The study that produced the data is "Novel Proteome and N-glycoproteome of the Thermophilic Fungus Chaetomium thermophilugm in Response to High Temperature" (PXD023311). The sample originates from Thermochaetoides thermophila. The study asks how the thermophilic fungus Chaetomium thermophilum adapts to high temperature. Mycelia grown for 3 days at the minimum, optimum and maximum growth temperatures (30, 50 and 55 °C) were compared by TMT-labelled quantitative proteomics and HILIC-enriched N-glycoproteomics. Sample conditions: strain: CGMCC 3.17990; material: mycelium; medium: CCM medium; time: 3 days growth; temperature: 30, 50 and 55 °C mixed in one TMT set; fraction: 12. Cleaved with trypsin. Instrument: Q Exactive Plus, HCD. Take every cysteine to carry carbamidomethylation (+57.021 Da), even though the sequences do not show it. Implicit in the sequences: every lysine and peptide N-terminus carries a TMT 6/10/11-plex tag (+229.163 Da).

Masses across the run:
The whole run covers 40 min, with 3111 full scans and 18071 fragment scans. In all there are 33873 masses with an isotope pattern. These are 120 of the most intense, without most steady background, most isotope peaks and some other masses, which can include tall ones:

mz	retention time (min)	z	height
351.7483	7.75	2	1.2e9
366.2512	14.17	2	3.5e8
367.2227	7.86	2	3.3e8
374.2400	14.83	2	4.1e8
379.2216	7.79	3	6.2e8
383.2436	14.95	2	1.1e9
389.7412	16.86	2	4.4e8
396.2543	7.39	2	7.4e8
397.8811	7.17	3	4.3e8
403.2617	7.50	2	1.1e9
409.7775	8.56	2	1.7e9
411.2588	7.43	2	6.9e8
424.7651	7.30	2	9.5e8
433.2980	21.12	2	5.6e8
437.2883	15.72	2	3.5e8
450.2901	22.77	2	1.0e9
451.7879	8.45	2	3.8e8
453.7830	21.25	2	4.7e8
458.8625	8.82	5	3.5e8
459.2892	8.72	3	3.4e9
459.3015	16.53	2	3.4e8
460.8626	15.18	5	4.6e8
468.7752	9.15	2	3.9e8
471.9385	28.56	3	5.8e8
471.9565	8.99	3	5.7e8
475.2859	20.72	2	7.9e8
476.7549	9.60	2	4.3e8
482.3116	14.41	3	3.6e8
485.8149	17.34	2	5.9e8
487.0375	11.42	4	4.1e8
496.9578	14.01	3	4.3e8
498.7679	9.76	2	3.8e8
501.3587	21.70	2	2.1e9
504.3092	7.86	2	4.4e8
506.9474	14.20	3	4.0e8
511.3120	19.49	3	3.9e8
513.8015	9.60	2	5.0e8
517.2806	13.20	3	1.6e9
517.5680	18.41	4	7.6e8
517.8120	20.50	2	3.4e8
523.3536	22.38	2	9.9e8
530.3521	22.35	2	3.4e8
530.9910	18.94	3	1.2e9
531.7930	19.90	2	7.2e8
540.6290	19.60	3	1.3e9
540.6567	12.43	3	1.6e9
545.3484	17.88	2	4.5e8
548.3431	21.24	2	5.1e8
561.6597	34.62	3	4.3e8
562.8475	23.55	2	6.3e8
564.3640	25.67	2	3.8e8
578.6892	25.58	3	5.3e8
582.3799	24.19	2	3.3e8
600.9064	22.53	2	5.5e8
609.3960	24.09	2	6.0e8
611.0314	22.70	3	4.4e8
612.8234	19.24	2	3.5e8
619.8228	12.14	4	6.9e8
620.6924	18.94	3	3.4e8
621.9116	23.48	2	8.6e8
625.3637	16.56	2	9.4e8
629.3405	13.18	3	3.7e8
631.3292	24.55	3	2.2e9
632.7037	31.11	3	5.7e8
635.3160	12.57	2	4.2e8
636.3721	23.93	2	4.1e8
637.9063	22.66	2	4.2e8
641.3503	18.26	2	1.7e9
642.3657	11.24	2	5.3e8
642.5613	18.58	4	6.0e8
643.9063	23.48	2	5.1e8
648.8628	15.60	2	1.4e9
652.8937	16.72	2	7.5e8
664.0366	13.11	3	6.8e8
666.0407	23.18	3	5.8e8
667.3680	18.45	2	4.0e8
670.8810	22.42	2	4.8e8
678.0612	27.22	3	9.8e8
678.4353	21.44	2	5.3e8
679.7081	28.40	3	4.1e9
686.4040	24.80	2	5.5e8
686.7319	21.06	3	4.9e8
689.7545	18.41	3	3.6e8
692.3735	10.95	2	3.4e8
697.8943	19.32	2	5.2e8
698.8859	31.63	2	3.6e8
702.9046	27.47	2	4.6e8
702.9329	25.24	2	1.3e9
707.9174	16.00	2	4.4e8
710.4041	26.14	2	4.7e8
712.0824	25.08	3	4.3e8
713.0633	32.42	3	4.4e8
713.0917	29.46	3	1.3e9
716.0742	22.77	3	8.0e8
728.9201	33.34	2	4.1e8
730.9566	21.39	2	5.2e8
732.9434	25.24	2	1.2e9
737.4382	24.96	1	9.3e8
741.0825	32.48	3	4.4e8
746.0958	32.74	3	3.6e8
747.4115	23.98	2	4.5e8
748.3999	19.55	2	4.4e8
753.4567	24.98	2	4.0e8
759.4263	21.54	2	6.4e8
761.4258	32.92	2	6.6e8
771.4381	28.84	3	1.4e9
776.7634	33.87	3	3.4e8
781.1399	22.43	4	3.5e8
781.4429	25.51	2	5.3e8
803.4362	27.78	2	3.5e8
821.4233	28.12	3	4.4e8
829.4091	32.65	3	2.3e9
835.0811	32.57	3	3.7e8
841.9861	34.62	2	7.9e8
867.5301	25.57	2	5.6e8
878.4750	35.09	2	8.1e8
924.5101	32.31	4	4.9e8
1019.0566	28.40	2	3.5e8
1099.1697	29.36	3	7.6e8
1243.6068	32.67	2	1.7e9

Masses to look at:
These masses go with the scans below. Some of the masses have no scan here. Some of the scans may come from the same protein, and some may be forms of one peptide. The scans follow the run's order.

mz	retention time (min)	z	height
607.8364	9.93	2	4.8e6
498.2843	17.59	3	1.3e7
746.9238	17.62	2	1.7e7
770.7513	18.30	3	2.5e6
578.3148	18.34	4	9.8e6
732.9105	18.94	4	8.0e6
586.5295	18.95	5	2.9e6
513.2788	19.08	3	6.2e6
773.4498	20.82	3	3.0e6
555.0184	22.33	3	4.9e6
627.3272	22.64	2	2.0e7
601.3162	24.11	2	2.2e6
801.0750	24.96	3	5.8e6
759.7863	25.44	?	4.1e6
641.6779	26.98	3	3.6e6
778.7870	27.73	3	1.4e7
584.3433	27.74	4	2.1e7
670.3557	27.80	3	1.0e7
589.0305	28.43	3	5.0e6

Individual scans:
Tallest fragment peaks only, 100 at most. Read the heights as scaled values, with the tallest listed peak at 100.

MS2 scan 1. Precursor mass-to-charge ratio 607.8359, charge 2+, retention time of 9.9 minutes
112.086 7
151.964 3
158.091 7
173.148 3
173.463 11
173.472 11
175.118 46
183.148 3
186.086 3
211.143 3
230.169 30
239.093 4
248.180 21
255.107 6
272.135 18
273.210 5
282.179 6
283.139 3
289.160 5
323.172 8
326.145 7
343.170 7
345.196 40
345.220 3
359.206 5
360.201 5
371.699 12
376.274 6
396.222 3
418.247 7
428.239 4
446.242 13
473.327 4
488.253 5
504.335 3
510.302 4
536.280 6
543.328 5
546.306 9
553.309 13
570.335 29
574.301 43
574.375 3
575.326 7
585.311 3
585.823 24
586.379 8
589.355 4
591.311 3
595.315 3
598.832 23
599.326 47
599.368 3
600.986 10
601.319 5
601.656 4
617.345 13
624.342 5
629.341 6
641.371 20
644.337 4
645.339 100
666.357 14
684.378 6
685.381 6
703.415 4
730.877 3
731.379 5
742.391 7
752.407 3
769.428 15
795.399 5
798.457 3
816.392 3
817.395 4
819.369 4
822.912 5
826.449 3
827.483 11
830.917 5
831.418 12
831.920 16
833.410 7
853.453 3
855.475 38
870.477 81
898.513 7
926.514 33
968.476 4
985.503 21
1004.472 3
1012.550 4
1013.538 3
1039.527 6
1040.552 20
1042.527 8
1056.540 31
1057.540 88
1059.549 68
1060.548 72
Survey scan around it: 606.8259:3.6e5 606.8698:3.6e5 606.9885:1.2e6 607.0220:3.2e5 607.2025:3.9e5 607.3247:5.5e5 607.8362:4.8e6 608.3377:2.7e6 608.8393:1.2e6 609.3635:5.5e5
Best candidate: DTQAPLANR - 0.99
Source protein: Endoplasmic reticulum junction formation protein lunapark (CTHT_0011300, G0S0U8, Chaetomium thermophilum)
Identified fragments:
immonium R-NH3: 112.086
y1-NH3: 158.091
y1: 175.118
PL-CO internal: 183.148
AN internal: 186.086
PL internal: 211.143
cleaved tag: 230.169
y2-NH3: 272.135
APL internal: 282.179
y2: 289.160
y3-NH3: 343.170
b1: 345.196
y3: 360.201
PLAN internal: 396.222
a2: 418.247
b2: 446.242
a3: 546.306
y5-NH3: 553.309
y5: 570.335
b3: 574.301
p-H2O++: 598.832
p-NH3++: 599.326
a4: 617.345
y6-NH3: 624.342
y6: 641.371
b4: 645.339
b5: 742.391
y7-NH3: 752.407
y7: 769.428
a6: 827.483
y8-NH3: 853.453
b6: 855.475
y8: 870.477
a7: 898.513
b7: 926.514
b8: 1040.552

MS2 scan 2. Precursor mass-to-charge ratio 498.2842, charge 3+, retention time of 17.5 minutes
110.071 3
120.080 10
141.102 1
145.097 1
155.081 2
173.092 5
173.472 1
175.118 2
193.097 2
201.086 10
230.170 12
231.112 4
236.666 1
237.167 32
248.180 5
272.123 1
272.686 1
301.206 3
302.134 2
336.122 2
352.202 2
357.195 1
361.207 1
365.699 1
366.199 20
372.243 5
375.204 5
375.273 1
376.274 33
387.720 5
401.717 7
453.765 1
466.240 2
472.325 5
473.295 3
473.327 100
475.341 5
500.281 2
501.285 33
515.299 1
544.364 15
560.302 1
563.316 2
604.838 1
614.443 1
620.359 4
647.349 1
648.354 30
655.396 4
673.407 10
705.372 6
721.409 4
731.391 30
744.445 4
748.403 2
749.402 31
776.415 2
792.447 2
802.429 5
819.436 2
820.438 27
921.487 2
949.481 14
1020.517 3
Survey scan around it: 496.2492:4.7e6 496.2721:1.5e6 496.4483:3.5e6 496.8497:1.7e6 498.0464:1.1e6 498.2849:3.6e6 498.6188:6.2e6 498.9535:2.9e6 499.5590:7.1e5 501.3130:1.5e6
Best candidate: AAEFTAEAPK - 0.99
Source protein: Endoplasmic reticulum junction formation protein lunapark (CTHT_0011300, G0S0U8, Chaetomium thermophilum)
Identified fragments:
immonium F: 120.080
TA-CO internal: 145.097
TA-H2O internal: 155.081
TA internal: 173.092
AE internal: 201.086
cleaved tag: 230.170
y2++: 237.167
AEA internal: 272.123
y3++: 272.686
b1: 301.206
TAE internal: 302.134
b2: 372.243
y1: 376.274
a3: 473.295
y2: 473.327
b3: 501.285
y3: 544.364
a4: 620.359
b4: 648.354
y4-H2O: 655.396
y4: 673.407
a5: 721.409
b5-H2O: 731.391
y5: 744.445
b5: 749.402
a6: 792.447
b6-H2O: 802.429
b6: 820.438
a7: 921.487
b7: 949.481
b8: 1020.517

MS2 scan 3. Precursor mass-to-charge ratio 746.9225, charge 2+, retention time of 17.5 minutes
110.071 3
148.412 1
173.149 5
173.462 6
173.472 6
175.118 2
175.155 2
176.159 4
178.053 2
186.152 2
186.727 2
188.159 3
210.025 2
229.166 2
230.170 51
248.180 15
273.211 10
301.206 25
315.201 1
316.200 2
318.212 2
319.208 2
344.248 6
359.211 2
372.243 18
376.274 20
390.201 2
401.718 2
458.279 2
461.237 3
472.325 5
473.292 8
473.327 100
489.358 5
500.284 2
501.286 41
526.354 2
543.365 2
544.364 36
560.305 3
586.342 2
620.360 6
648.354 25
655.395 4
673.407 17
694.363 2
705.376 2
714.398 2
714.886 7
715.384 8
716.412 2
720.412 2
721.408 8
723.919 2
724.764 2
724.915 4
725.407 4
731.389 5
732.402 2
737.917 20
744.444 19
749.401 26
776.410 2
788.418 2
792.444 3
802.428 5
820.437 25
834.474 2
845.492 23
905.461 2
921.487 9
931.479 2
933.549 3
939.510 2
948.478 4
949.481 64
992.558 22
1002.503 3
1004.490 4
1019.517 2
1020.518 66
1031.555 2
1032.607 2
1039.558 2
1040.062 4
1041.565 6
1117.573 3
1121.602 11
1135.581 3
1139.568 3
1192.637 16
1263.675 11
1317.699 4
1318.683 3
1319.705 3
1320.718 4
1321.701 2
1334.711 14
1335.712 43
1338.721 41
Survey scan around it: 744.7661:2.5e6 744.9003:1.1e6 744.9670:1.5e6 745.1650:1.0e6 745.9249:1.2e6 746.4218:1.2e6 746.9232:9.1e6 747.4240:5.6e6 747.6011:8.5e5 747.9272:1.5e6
Same neutral mass as scan 2, at another charge and at about the same time. The peaks in common include scan 2's b6, b7, b8, y1, y2, y3, y4 and y5.
Best candidate: AAEFTAEAPK - 0.99
Source protein: Endoplasmic reticulum junction formation protein lunapark (CTHT_0011300, G0S0U8, Chaetomium thermophilum)
Identified fragments:
cleaved tag: 230.170
a1: 273.211
b1: 301.206
a2: 344.248
b2: 372.243
y1: 376.274
a3: 473.292
y2: 473.327
b3: 501.286
y3-H2O: 526.354
y3: 544.364
a4: 620.360
b4: 648.354
y4-H2O: 655.395
y4: 673.407
a5: 721.408
b5-H2O: 731.389
p-H2O++: 737.917
y5: 744.444
b5: 749.401
a6: 792.444
b6-H2O: 802.428
b6: 820.437
y6: 845.492
a7: 921.487
b7: 949.481
y7: 992.558
b8-H2O: 1002.503
b8: 1020.518
b9: 1117.573
y8: 1121.602
y9: 1192.637

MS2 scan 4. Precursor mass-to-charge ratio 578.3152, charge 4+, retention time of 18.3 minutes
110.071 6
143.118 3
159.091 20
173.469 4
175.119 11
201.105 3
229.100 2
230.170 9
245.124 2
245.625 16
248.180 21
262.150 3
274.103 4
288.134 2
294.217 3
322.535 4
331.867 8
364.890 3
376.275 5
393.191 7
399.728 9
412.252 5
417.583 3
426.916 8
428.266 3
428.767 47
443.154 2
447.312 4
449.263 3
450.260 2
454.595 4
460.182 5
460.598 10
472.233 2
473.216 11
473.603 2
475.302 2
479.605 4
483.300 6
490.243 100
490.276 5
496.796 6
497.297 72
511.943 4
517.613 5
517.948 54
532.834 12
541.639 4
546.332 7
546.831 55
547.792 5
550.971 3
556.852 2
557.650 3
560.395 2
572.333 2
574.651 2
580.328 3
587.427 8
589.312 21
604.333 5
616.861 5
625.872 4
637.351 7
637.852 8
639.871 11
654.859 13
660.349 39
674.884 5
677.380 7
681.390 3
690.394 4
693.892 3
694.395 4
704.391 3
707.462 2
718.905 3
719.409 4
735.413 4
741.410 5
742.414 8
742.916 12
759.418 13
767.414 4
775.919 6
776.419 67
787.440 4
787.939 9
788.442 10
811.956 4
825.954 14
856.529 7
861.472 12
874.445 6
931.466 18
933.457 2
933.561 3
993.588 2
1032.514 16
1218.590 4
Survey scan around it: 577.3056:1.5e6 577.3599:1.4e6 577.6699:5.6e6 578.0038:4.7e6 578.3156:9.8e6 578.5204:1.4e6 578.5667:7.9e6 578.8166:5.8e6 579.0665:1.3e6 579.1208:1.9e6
Best candidate: KPGDHVWTGDVAVPMSR - 0.99
Source protein: D-lactate dehydrogenase (cytochrome) (CTHT_0073400, G0SHU4, Chaetomium thermophilum)
Identified fragments:
immonium H: 110.071
immonium W: 159.091
y1: 175.119
PM-CO internal: 201.105
PM internal: 229.100
cleaved tag: 230.170
y2-NH3: 245.124
y4++: 245.625
y2: 262.150
TGD internal: 274.103
WT internal: 288.134
b1++: 294.217
b5+++: 331.867
b6+++: 364.890
y3: 393.191
b7+++: 426.916
b4++: 428.767
WTGD internal: 460.182
b8+++: 460.598
y4-H2O: 472.233
y4-NH3: 473.216
b9+++: 479.605
y4: 490.243
b5++: 497.297
b10+++: 517.948
b6++: 546.831
b11+++: 550.971
b12+++: 574.651
b1: 587.427
y5: 589.312
b7++: 639.871
y6: 660.349
b8-H2O++: 681.390
b8++: 690.394
b9++: 718.905
b9++ M+1: 719.409
y7-H2O: 741.410
y7: 759.418
b10-H2O++: 767.414
b10++: 776.419
b11++: 825.954
b4: 856.529
b12++: 861.472
y8: 874.445
y9: 931.466
b5: 993.588
y10: 1032.514
y11: 1218.590

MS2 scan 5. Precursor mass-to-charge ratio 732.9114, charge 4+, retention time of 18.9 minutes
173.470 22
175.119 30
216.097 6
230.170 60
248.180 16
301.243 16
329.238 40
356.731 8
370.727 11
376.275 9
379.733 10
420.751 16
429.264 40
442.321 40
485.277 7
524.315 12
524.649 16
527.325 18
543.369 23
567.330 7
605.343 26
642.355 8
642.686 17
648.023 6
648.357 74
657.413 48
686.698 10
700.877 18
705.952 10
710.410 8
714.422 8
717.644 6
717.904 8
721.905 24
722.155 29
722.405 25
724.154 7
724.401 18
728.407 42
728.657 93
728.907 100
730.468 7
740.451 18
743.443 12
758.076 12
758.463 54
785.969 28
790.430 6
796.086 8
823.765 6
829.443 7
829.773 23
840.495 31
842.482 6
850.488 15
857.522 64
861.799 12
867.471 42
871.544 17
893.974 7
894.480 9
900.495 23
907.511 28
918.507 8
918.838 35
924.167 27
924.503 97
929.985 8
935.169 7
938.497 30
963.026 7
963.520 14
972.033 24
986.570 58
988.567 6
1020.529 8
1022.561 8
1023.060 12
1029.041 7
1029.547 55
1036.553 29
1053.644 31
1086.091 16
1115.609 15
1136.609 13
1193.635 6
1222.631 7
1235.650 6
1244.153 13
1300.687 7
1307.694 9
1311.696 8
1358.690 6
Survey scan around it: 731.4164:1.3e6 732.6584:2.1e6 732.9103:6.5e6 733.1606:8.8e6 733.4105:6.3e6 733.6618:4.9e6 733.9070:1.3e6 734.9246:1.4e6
Best candidate: VITNTLDENECKPVPPMKR - 0.99
Source protein: Succinate dehydrogenase [ubiquinone] flavoprotein subunit, mitochondrial (CTHT_0057970, G0SCP6, Chaetomium thermophilum)
Identified fragments:
y1: 175.119
TN internal: 216.097
cleaved tag: 230.170
a1: 301.243
b1: 329.238
y5-NH3++: 420.751
y5++: 429.264
b2: 442.321
y9+++: 524.315
y9+++ M+1: 524.649
y7++: 527.325
b3: 543.369
y10+++: 567.330
y11+++: 605.343
y12+++: 648.357
b4: 657.413
y13+++: 686.698
y8++: 705.952
y14+++: 724.401
p-H2O++++: 728.407
p-NH3++++: 728.657
p-NH3++++ M+1: 728.907
a5: 730.468
b5-H2O: 740.451
y4-NH3: 743.443
y15+++: 758.076
b5: 758.463
y9++: 785.969
y16+++: 796.086
y17+++: 829.773
y5-NH3: 840.495
y10++: 850.488
y5: 857.522
y18+++: 867.471
b6: 871.544
y11++: 907.511
b18+++: 918.838
b12-NH3++: 929.985
b12++: 938.497
y12-H2O++: 963.026
y12-NH3++: 963.520
y12++: 972.033
b7: 986.570
y13++: 1029.547
b14++: 1036.553
y7: 1053.644
y14++: 1086.091
b8: 1115.609
y15++: 1136.609
y16++: 1193.635
y17-NH3++: 1235.650
y17++: 1244.153
y18++: 1300.687
b10: 1358.690

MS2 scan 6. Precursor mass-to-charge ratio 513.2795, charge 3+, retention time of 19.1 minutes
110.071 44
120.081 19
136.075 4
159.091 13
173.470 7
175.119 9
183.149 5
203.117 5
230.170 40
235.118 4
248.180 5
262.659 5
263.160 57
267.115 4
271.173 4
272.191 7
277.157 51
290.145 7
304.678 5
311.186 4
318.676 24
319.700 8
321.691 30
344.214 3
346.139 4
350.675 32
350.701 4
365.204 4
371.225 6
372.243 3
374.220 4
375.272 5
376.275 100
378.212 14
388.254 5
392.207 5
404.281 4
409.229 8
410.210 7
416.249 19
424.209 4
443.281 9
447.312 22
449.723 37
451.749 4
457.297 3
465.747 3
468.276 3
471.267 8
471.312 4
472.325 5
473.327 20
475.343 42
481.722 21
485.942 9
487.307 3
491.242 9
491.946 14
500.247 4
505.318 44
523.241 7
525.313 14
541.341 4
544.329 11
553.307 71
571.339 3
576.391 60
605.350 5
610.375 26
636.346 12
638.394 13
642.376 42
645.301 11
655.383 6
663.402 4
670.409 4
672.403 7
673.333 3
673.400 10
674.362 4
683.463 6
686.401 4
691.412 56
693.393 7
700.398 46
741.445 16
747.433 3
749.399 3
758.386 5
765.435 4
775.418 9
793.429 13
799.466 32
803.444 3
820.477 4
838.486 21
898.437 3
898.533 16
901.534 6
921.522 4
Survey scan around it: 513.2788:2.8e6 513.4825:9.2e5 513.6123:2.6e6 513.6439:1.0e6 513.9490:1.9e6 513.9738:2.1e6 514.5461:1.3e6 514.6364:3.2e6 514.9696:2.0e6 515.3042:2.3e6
Best candidate: WHM[Oxidation]FDTVK - 0.99
Source protein: Succinate dehydrogenase [ubiquinone] flavoprotein subunit, mitochondrial (CTHT_0057970, G0SCP6, Chaetomium thermophilum)
Identified fragments:
immonium H: 110.071
immonium F: 120.081
immonium W: 159.091
cleaved tag: 230.170
b2++: 277.157
b3++: 350.675
y1: 376.275
a1: 388.254
b1: 416.249
b4++: 424.209
y2: 475.343
b5++: 481.722
p-CH4SO+++: 491.946
b6-H2O++: 523.241
a2: 525.313
b2: 553.307
y3: 576.391
b3-CH4SO: 636.346
y4-H2O: 673.400
y4: 691.412
y5-H2O: 820.477
y5: 838.486
b5-CH4SO: 898.437
y6-CH4SO: 921.522
Looks chimeric with: NVAWVVHEK (3+, m/z 513.97): b2 443.281, y2 505.318, y3 642.376, b4 700.398, y4 741.445, b5 799.466, b6 898.533

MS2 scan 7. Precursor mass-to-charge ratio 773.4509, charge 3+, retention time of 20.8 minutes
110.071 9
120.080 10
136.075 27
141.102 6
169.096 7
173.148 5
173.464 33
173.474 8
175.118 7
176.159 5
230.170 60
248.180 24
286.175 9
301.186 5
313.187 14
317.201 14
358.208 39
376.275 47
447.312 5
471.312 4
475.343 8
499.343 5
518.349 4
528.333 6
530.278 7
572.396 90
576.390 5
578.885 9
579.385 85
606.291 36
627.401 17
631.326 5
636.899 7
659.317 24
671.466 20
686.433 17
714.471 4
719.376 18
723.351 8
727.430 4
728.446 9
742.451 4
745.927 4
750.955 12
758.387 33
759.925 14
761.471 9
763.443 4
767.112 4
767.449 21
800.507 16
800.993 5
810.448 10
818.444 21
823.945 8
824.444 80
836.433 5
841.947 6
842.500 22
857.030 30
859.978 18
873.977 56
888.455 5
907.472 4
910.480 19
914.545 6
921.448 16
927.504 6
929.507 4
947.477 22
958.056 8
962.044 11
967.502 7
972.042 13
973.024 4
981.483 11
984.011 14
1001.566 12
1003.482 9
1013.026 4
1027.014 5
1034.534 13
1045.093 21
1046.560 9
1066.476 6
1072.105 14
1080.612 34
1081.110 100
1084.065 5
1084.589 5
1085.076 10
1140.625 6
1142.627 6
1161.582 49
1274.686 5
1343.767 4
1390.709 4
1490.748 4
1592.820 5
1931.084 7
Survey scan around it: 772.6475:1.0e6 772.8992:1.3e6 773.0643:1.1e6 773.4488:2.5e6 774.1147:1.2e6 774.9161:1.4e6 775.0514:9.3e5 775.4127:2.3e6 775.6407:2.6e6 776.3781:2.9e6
Best candidate: SSSDLVEVDKEVPVK - 0.99
Source protein: Endoplasmic reticulum junction formation protein lunapark (CTHT_0011300, G0S0U8, Chaetomium thermophilum)
Identified fragments:
cleaved tag: 230.170
b1: 317.201
y1: 376.275
y2: 475.343
y3: 572.396
y6++: 579.385
b4: 606.291
y7++: 636.899
y4: 671.466
y8++: 686.433
b5: 719.376
y9++: 750.955
b10++: 759.925
p-H2O+++: 767.449
y5: 800.507
b6: 818.444
b11++: 824.444
y11++: 857.030
b12++: 873.977
y12++: 914.545
y13++: 958.056
b14++: 972.042
b8: 1046.560
b9: 1161.582

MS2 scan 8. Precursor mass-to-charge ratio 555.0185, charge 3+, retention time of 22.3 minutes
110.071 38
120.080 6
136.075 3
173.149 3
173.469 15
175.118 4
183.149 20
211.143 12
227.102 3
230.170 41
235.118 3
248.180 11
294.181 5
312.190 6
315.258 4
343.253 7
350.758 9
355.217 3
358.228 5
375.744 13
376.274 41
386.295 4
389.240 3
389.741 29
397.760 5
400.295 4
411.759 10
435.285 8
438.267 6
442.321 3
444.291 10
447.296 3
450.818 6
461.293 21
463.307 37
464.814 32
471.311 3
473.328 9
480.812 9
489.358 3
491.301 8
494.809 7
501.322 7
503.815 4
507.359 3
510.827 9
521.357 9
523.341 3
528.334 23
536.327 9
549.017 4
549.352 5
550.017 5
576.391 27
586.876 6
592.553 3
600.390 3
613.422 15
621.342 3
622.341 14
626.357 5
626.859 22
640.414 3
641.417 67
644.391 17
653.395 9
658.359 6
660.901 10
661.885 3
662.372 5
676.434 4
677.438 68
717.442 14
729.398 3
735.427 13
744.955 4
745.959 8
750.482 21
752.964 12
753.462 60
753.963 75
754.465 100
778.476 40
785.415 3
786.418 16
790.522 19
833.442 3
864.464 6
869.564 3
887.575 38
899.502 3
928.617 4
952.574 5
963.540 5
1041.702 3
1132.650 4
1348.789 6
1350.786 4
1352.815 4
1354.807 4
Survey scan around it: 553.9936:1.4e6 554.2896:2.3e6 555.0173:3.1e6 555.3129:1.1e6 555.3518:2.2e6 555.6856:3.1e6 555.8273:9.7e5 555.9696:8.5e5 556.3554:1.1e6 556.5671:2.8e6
Best candidate: LKVEIMDK - 0.99
Source protein: RBR-type E3 ubiquitin transferase (CTHT_0017500, G0S2K0, Chaetomium thermophilum)
Identified fragments:
cleaved tag: 230.170
a1: 315.258
b1: 343.253
b2++: 350.758
y1: 376.274
b3++: 400.295
b4++: 464.814
y2: 491.301
b5++: 521.357
p-H2O+++: 549.017
p-H2O+++ M+1: 549.352
b6++: 586.876
y3: 622.341
b7++: 644.391
y7++: 660.901
y4: 735.427
y5: 864.464
b4: 928.617
y6: 963.540
b5: 1041.702

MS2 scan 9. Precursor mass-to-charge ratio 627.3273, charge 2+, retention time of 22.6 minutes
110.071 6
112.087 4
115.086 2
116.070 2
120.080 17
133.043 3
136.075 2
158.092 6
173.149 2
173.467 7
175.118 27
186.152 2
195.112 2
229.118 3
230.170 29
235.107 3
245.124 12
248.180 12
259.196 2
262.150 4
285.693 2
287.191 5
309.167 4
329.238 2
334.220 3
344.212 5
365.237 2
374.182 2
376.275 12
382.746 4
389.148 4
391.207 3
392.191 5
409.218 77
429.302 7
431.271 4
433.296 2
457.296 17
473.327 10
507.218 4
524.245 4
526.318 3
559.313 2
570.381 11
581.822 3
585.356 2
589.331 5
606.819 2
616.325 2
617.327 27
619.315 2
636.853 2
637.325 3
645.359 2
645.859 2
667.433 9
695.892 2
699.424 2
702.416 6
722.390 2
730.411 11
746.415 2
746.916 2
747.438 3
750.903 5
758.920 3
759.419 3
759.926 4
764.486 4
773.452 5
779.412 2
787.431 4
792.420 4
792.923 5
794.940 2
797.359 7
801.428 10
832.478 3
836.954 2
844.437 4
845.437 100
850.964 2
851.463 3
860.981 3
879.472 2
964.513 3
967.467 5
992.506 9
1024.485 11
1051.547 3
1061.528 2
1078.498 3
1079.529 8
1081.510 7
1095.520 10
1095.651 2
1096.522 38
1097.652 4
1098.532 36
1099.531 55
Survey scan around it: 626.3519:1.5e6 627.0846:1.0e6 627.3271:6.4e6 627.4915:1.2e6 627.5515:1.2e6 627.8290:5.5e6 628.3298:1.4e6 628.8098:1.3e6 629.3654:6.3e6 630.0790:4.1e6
Best candidate: GGICIDFSR - 0.99
Source protein: D-lactate dehydrogenase (cytochrome) (CTHT_0073400, G0SHU4, Chaetomium thermophilum)
Identified fragments:
immonium R-NH3: 112.087
immonium F: 120.080
immonium C(cam): 133.043
y1-NH3: 158.092
y1: 175.118
ID internal: 229.118
cleaved tag: 230.170
FS internal: 235.107
y2-NH3: 245.124
a1: 259.196
y2: 262.150
b1: 287.191
b2: 344.212
CID internal: 389.148
y3-H2O: 391.207
y3-NH3: 392.191
y3: 409.218
a3: 429.302
b3: 457.296
y4-NH3: 507.218
y4: 524.245
a4: 589.331
b4: 617.327
y5-H2O: 619.315
y5: 637.325
a5: 702.416
b5: 730.411
y6: 797.359
b6: 845.437
a7: 964.513
y8: 967.467
b7: 992.506
a8: 1051.547
b8-H2O: 1061.528
b8: 1079.529

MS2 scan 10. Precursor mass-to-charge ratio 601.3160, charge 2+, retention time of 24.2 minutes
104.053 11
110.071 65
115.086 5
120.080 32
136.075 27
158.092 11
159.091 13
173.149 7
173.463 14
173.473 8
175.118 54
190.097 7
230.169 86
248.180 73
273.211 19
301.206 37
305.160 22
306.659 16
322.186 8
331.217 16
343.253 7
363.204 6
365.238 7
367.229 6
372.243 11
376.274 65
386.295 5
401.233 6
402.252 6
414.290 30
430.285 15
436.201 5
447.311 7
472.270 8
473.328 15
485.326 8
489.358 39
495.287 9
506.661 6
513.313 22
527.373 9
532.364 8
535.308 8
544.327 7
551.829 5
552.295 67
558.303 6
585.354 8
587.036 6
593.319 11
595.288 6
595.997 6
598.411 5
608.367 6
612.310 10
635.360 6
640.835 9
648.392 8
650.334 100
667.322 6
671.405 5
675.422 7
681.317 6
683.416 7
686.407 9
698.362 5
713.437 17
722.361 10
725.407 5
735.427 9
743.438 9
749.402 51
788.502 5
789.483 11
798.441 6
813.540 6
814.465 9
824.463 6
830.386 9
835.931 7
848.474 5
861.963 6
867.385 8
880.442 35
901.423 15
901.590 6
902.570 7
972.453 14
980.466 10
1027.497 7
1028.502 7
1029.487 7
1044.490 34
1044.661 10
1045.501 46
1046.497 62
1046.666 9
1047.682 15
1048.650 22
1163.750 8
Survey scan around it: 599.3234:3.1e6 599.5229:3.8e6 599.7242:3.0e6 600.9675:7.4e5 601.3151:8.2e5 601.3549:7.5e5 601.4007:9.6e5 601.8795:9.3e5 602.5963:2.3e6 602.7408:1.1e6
Best candidate: AAYDVMFR - 0.99
Source protein: RBR-type E3 ubiquitin transferase (CTHT_0017500, G0S2K0, Chaetomium thermophilum)
Identified fragments:
immonium M: 104.053
immonium F: 120.080
immonium Y: 136.075
y1-NH3: 158.092
y1: 175.118
cleaved tag: 230.169
a1: 273.211
b1: 301.206
y2-NH3: 305.160
y2: 322.186
b2: 372.243
y3-NH3: 436.201
b3: 535.308
y4: 552.295
b4: 650.334
y5: 667.322
b5: 749.402
y6: 830.386
b6: 880.442
y7: 901.423
Looks chimeric with: HMNLVLADTEEFR (3+, m/z 601.98): b3 612.310, y5 681.317, b5 824.463, y7 867.385, y8 980.466

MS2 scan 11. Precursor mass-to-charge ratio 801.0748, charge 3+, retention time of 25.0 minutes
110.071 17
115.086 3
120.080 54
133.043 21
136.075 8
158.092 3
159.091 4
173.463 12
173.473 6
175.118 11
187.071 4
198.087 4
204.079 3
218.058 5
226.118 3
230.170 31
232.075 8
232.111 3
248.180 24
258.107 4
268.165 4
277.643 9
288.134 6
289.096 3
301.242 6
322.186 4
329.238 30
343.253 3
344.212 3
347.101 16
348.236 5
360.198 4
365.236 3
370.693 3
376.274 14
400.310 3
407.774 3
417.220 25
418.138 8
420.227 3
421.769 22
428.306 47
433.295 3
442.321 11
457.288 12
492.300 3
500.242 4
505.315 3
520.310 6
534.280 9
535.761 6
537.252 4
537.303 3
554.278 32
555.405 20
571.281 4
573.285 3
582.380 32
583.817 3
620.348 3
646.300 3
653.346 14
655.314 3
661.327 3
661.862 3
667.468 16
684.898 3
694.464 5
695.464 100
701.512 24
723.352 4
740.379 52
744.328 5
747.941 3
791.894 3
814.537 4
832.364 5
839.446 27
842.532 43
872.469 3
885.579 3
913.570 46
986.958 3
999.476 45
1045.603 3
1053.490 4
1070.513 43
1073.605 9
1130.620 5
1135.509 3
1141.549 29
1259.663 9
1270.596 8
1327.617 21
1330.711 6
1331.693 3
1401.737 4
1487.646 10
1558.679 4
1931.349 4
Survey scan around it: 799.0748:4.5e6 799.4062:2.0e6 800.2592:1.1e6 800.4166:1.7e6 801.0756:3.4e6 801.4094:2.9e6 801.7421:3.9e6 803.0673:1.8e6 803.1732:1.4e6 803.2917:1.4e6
Best candidate: VVPGLFACGEAACVSVHGANR at M+1 - 0.99
Source protein: Succinate dehydrogenase [ubiquinone] flavoprotein subunit, mitochondrial (CTHT_0057970, G0SCP6, Chaetomium thermophilum)
Identified fragments:
immonium H: 110.071
immonium F: 120.080
immonium C(cam): 133.043
y1-NH3: 158.092
y1: 175.118
GE internal: 187.071
AC-CO internal: 204.079
CG internal: 218.058
cleaved tag: 230.170
AC internal: 232.075
GEA internal: 258.107
PGL internal: 268.165
y5++: 277.643
ACG internal: 289.096
a1: 301.242
b1: 329.238
CGE internal: 347.101
y3: 360.198
y7++: 370.693
a2: 400.310
y4: 417.220
ACGE internal: 418.138
y8++: 420.227
b2: 428.306
y9++: 500.242
y10++: 535.761
y5-NH3: 537.252
y5: 554.278
y11++: 571.281
b4: 582.380
PGLFAC internal: 646.300
y6: 653.346
a5: 667.468
b5: 695.464
y7-NH3: 723.352
y7: 740.379
y14++: 744.328
a6: 814.537
y8: 839.446
b6: 842.532
a7: 885.579
b7: 913.570
y19++: 986.958
y9: 999.476
a8: 1045.603
y10-NH3: 1053.490
y10: 1070.513
b8: 1073.605
b9: 1130.620
y11: 1141.549
b10: 1259.663
y12: 1270.596
y13: 1327.617
b11: 1330.711
b12: 1401.737
y14: 1487.646
y15: 1558.679

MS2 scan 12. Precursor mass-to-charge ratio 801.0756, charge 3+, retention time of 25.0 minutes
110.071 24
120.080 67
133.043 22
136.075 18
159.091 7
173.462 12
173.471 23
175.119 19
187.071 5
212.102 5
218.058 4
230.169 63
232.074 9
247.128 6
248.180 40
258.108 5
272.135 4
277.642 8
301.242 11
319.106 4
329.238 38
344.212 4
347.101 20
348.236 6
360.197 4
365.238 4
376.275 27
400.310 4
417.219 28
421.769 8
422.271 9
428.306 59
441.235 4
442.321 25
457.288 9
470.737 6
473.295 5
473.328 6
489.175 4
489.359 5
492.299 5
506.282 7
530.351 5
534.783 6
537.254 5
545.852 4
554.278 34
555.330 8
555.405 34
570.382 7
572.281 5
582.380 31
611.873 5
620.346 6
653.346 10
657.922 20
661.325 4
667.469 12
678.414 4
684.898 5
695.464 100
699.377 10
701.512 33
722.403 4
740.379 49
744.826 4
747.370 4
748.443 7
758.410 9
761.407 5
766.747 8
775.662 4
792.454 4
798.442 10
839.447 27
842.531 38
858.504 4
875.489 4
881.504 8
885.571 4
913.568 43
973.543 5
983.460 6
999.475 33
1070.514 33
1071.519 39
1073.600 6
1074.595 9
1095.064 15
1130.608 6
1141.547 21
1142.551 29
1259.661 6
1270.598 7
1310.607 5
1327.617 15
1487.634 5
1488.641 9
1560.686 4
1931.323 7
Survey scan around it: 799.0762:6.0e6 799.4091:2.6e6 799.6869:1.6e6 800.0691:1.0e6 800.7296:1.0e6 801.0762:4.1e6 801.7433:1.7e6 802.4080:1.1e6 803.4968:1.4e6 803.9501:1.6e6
Best candidate: VVPGLFACGEAACVSVHGANR at M+1 - 0.99
Source protein: Succinate dehydrogenase [ubiquinone] flavoprotein subunit, mitochondrial (CTHT_0057970, G0SCP6, Chaetomium thermophilum)
Identified fragments:
immonium H: 110.071
immonium F: 120.080
immonium C(cam): 133.043
y1: 175.119
GE internal: 187.071
CG internal: 218.058
cleaved tag: 230.169
AC internal: 232.074
GEA internal: 258.108
y2-NH3: 272.135
y5++: 277.642
a1: 301.242
b1: 329.238
CGE internal: 347.101
y3: 360.197
a2: 400.310
y4: 417.219
b2: 428.306
y5-NH3: 537.254
y5: 554.278
b4: 582.380
y6: 653.346
a5: 667.469
b5: 695.464
y7: 740.379
y8: 839.447
b6: 842.531
a7: 885.571
b7: 913.568
y9: 999.475
y10: 1070.514
y10 M+1: 1071.519
b8: 1073.600
b8 M+1: 1074.595
y11: 1141.547
y11 M+1: 1142.551
b10: 1259.661
y12: 1270.598
y13: 1327.617
y14: 1487.634
y14 M+1: 1488.641

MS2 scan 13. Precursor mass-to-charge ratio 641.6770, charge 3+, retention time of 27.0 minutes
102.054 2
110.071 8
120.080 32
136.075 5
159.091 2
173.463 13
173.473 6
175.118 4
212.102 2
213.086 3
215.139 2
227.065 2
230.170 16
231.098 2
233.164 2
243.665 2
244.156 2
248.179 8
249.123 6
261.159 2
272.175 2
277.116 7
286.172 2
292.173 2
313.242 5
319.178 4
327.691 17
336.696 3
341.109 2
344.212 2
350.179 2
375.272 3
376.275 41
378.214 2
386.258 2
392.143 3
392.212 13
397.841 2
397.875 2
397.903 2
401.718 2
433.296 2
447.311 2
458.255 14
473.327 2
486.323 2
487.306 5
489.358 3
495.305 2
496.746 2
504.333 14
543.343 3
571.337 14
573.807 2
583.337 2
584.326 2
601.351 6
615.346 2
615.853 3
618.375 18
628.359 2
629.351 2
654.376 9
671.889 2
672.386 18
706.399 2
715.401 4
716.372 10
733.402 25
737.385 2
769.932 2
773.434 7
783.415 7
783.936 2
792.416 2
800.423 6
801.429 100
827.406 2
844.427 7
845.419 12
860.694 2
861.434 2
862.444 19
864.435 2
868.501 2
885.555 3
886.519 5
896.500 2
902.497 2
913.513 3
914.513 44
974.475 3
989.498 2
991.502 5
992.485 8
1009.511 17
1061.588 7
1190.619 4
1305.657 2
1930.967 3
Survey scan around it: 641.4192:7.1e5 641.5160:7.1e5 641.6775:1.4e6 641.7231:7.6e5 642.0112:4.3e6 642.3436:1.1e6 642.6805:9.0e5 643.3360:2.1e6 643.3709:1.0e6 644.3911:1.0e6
Best candidate: NNLTEIFEDNQK - 0.99
Source protein: RBR-type E3 ubiquitin transferase (CTHT_0017500, G0S2K0, Chaetomium thermophilum)
Identified fragments:
immonium E: 102.054
immonium F: 120.080
TE-H2O internal: 213.086
LT internal: 215.139
cleaved tag: 230.170
TE internal: 231.098
IF-CO internal: 233.164
y2-NH3++: 244.156
FE-CO internal: 249.123
IF internal: 261.159
FE internal: 277.116
b1: 344.212
y1: 376.275
FED internal: 392.143
b2: 458.255
y2-H2O: 486.323
y2-NH3: 487.306
y6-NH3++: 496.746
y2: 504.333
a3: 543.343
b3: 571.337
y3-NH3: 601.351
y3: 618.375
b4-H2O: 654.376
b4: 672.386
y4-NH3: 716.372
y4: 733.402
a5: 773.434
b5-H2O: 783.415
b5: 801.429
y5-H2O: 844.427
y5-NH3: 845.419
y5: 862.444
a6: 886.519
b6-H2O: 896.500
b6: 914.513
y6-H2O: 991.502
y6-NH3: 992.485
y6: 1009.511
b7: 1061.588
b8: 1190.619
b9: 1305.657

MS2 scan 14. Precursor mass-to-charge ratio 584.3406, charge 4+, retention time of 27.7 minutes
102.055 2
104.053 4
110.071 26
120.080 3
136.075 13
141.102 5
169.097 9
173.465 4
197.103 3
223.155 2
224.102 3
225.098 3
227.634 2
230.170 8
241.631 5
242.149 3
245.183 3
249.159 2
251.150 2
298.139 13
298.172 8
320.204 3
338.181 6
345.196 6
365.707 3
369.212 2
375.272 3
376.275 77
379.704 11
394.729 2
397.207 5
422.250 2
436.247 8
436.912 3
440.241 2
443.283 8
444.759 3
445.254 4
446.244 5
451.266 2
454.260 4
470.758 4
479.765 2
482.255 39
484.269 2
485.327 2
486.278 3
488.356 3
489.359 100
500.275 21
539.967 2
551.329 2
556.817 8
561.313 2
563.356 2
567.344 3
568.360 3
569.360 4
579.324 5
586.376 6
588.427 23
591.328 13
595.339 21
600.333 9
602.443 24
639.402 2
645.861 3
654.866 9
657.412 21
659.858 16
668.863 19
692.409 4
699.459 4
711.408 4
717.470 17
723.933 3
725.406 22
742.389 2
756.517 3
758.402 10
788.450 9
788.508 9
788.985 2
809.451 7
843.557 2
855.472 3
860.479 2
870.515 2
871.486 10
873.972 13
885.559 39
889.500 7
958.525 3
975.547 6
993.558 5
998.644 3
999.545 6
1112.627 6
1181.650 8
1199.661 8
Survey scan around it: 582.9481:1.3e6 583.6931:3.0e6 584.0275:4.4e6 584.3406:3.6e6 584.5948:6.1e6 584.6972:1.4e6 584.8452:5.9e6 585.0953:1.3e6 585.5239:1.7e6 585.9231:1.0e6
Best candidate: DHIYLQLSHLPAEVLK - 0.90
Source protein: Succinate dehydrogenase [ubiquinone] flavoprotein subunit, mitochondrial (CTHT_0057970, G0SCP6, Chaetomium thermophilum)
Identified fragments:
immonium E: 102.055
immonium H: 110.071
immonium Y: 136.075
PA-CO internal: 141.102
PA internal: 169.097
SH-CO internal: 197.103
HI-CO internal: 223.155
SH internal: 225.098
cleaved tag: 230.170
b2++: 241.631
LQ internal: 242.149
y2++: 245.183
HI internal: 251.150
PAE internal: 298.139
b3++: 298.172
LSH internal: 338.181
b1: 345.196
y1: 376.275
b4++: 379.704
PAEV internal: 397.207
b5++: 436.247
y6++: 443.283
b9+++: 446.244
LSHL internal: 451.266
a2: 454.260
b2: 482.255
y2: 489.359
b6++: 500.275
b12+++: 539.967
b7++: 556.817
a3: 567.344
y8++: 568.360
y3: 588.427
b8-H2O++: 591.328
b3: 595.339
b8++: 600.333
b9-H2O++: 659.858
b9++: 668.863
y4-H2O: 699.459
y4: 717.470
y11-NH3++: 723.933
b10++: 725.406
b4: 758.402
y5: 788.508
y12++: 788.985
b12++: 809.451
y13++: 870.515
b5: 871.486
b13++: 873.972
y6: 885.559
y7: 998.644
b6: 999.545
b7: 1112.627
b8-H2O: 1181.650
b8: 1199.661

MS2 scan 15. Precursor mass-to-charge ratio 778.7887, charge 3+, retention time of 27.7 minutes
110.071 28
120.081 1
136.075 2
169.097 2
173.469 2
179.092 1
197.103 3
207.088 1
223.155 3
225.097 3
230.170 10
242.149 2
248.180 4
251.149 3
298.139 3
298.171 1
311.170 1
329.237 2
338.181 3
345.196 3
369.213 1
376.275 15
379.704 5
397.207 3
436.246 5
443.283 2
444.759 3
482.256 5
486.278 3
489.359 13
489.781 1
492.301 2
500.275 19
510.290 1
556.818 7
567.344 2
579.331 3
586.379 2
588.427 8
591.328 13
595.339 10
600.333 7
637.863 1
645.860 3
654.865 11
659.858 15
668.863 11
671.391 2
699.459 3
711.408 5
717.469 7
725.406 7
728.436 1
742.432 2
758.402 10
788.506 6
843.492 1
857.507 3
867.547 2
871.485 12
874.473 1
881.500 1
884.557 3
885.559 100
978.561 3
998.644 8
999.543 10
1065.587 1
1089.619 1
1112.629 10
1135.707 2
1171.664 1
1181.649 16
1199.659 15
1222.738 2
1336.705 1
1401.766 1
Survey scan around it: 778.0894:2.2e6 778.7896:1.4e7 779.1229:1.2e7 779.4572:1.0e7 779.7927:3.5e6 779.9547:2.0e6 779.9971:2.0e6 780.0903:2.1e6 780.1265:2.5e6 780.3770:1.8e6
The same neutral mass as scan 14, at another charge and at about the same time. Shared peaks include that scan's y1, y2, y3, y4, y5, y6, y6++ and y7.
Best candidate: DHIYLQLSHLPAEVLK - 0.99
Source protein: Succinate dehydrogenase [ubiquinone] flavoprotein subunit, mitochondrial (CTHT_0057970, G0SCP6, Chaetomium thermophilum)
Identified fragments:
immonium H: 110.071
immonium Y: 136.075
PA internal: 169.097
SH-CO internal: 197.103
SH-H2O internal: 207.088
HI-CO internal: 223.155
SH internal: 225.097
cleaved tag: 230.170
LQ internal: 242.149
HI internal: 251.149
PAE internal: 298.139
b3++: 298.171
LSH internal: 338.181
b1: 345.196
y1: 376.275
b4++: 379.704
PAEV internal: 397.207
b5++: 436.246
y6++: 443.283
b2: 482.256
y2: 489.359
b6++: 500.275
PAEVL internal: 510.290
b7++: 556.818
a3: 567.344
y3: 588.427
b8-H2O++: 591.328
b3: 595.339
b8++: 600.333
b9-H2O++: 659.858
b9++: 668.863
y4-H2O: 699.459
y4: 717.469
b10++: 725.406
b4: 758.402
y5: 788.506
a5: 843.492
y6-H2O: 867.547
b5: 871.485
y6: 885.559
y7: 998.644
b6: 999.543
b7: 1112.629
y8: 1135.707
a8: 1171.664
b8-H2O: 1181.649
b8: 1199.659
y9: 1222.738

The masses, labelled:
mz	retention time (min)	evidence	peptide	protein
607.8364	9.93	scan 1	DTQAPLANR	Endoplasmic reticulum junction formation protein lunapark (G0S0U8)
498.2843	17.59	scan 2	AAEFTAEAPK	Endoplasmic reticulum junction formation protein lunapark (G0S0U8)
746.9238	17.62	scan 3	AAEFTAEAPK	Endoplasmic reticulum junction formation protein lunapark (G0S0U8)
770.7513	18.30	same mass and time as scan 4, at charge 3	KPGDHVWTGDVAVPMSR	D-lactate dehydrogenase (cytochrome) (G0SHU4)
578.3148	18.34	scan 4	KPGDHVWTGDVAVPMSR	D-lactate dehydrogenase (cytochrome) (G0SHU4)
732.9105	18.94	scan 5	VITNTLDENECKPVPPMKR	Succinate dehydrogenase [ubiquinone] flavoprotein subunit, mitochondrial (G0SCP6)
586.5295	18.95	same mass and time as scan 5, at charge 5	VITNTLDENECKPVPPMKR	Succinate dehydrogenase [ubiquinone] flavoprotein subunit, mitochondrial (G0SCP6)
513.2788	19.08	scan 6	WHM[Oxidation]FDTVK	Succinate dehydrogenase [ubiquinone] flavoprotein subunit, mitochondrial (G0SCP6)
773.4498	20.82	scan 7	SSSDLVEVDKEVPVK	Endoplasmic reticulum junction formation protein lunapark (G0S0U8)
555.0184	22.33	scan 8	LKVEIMDK	RBR-type E3 ubiquitin transferase (G0S2K0)
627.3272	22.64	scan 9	GGICIDFSR	D-lactate dehydrogenase (cytochrome) (G0SHU4)
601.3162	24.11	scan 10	AAYDVMFR	RBR-type E3 ubiquitin transferase (G0S2K0)
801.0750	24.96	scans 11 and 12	VVPGLFACGEAACVSVHGANR at M+1	Succinate dehydrogenase [ubiquinone] flavoprotein subunit, mitochondrial (G0SCP6)
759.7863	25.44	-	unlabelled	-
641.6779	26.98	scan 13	NNLTEIFEDNQK	RBR-type E3 ubiquitin transferase (G0S2K0)
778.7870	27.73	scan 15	DHIYLQLSHLPAEVLK	Succinate dehydrogenase [ubiquinone] flavoprotein subunit, mitochondrial (G0SCP6)
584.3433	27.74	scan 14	DHIYLQLSHLPAEVLK	Succinate dehydrogenase [ubiquinone] flavoprotein subunit, mitochondrial (G0SCP6)
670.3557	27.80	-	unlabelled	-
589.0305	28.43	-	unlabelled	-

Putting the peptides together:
- Scans 1, 2, 3 and 7: 3 peptides of Endoplasmic reticulum junction formation protein lunapark (CTHT_0011300, G0S0U8, Chaetomium thermophilum). These scans cover residues 170-178, 325-334 and 340-354 of its 371 residues.
- Scans 4 and 9: 2 peptides of D-lactate dehydrogenase (cytochrome) (CTHT_0073400, G0SHU4, Chaetomium thermophilum). These scans cover residues 227-235 and 475-491 of its 611 residues.
- Scans 5, 6, 11, 12, 14 and 15: 4 peptides of Succinate dehydrogenase [ubiquinone] flavoprotein subunit, mitochondrial (CTHT_0057970, G0SCP6, Chaetomium thermophilum). These scans cover residues 122-129, 363-378, 433-453 and 629-647 of its 649 residues.
- Scans 8, 10 and 13: 3 peptides of RBR-type E3 ubiquitin transferase (CTHT_0017500, G0S2K0, Chaetomium thermophilum). These scans cover residues 159-166, 547-558 and 583-590 of its 631 residues.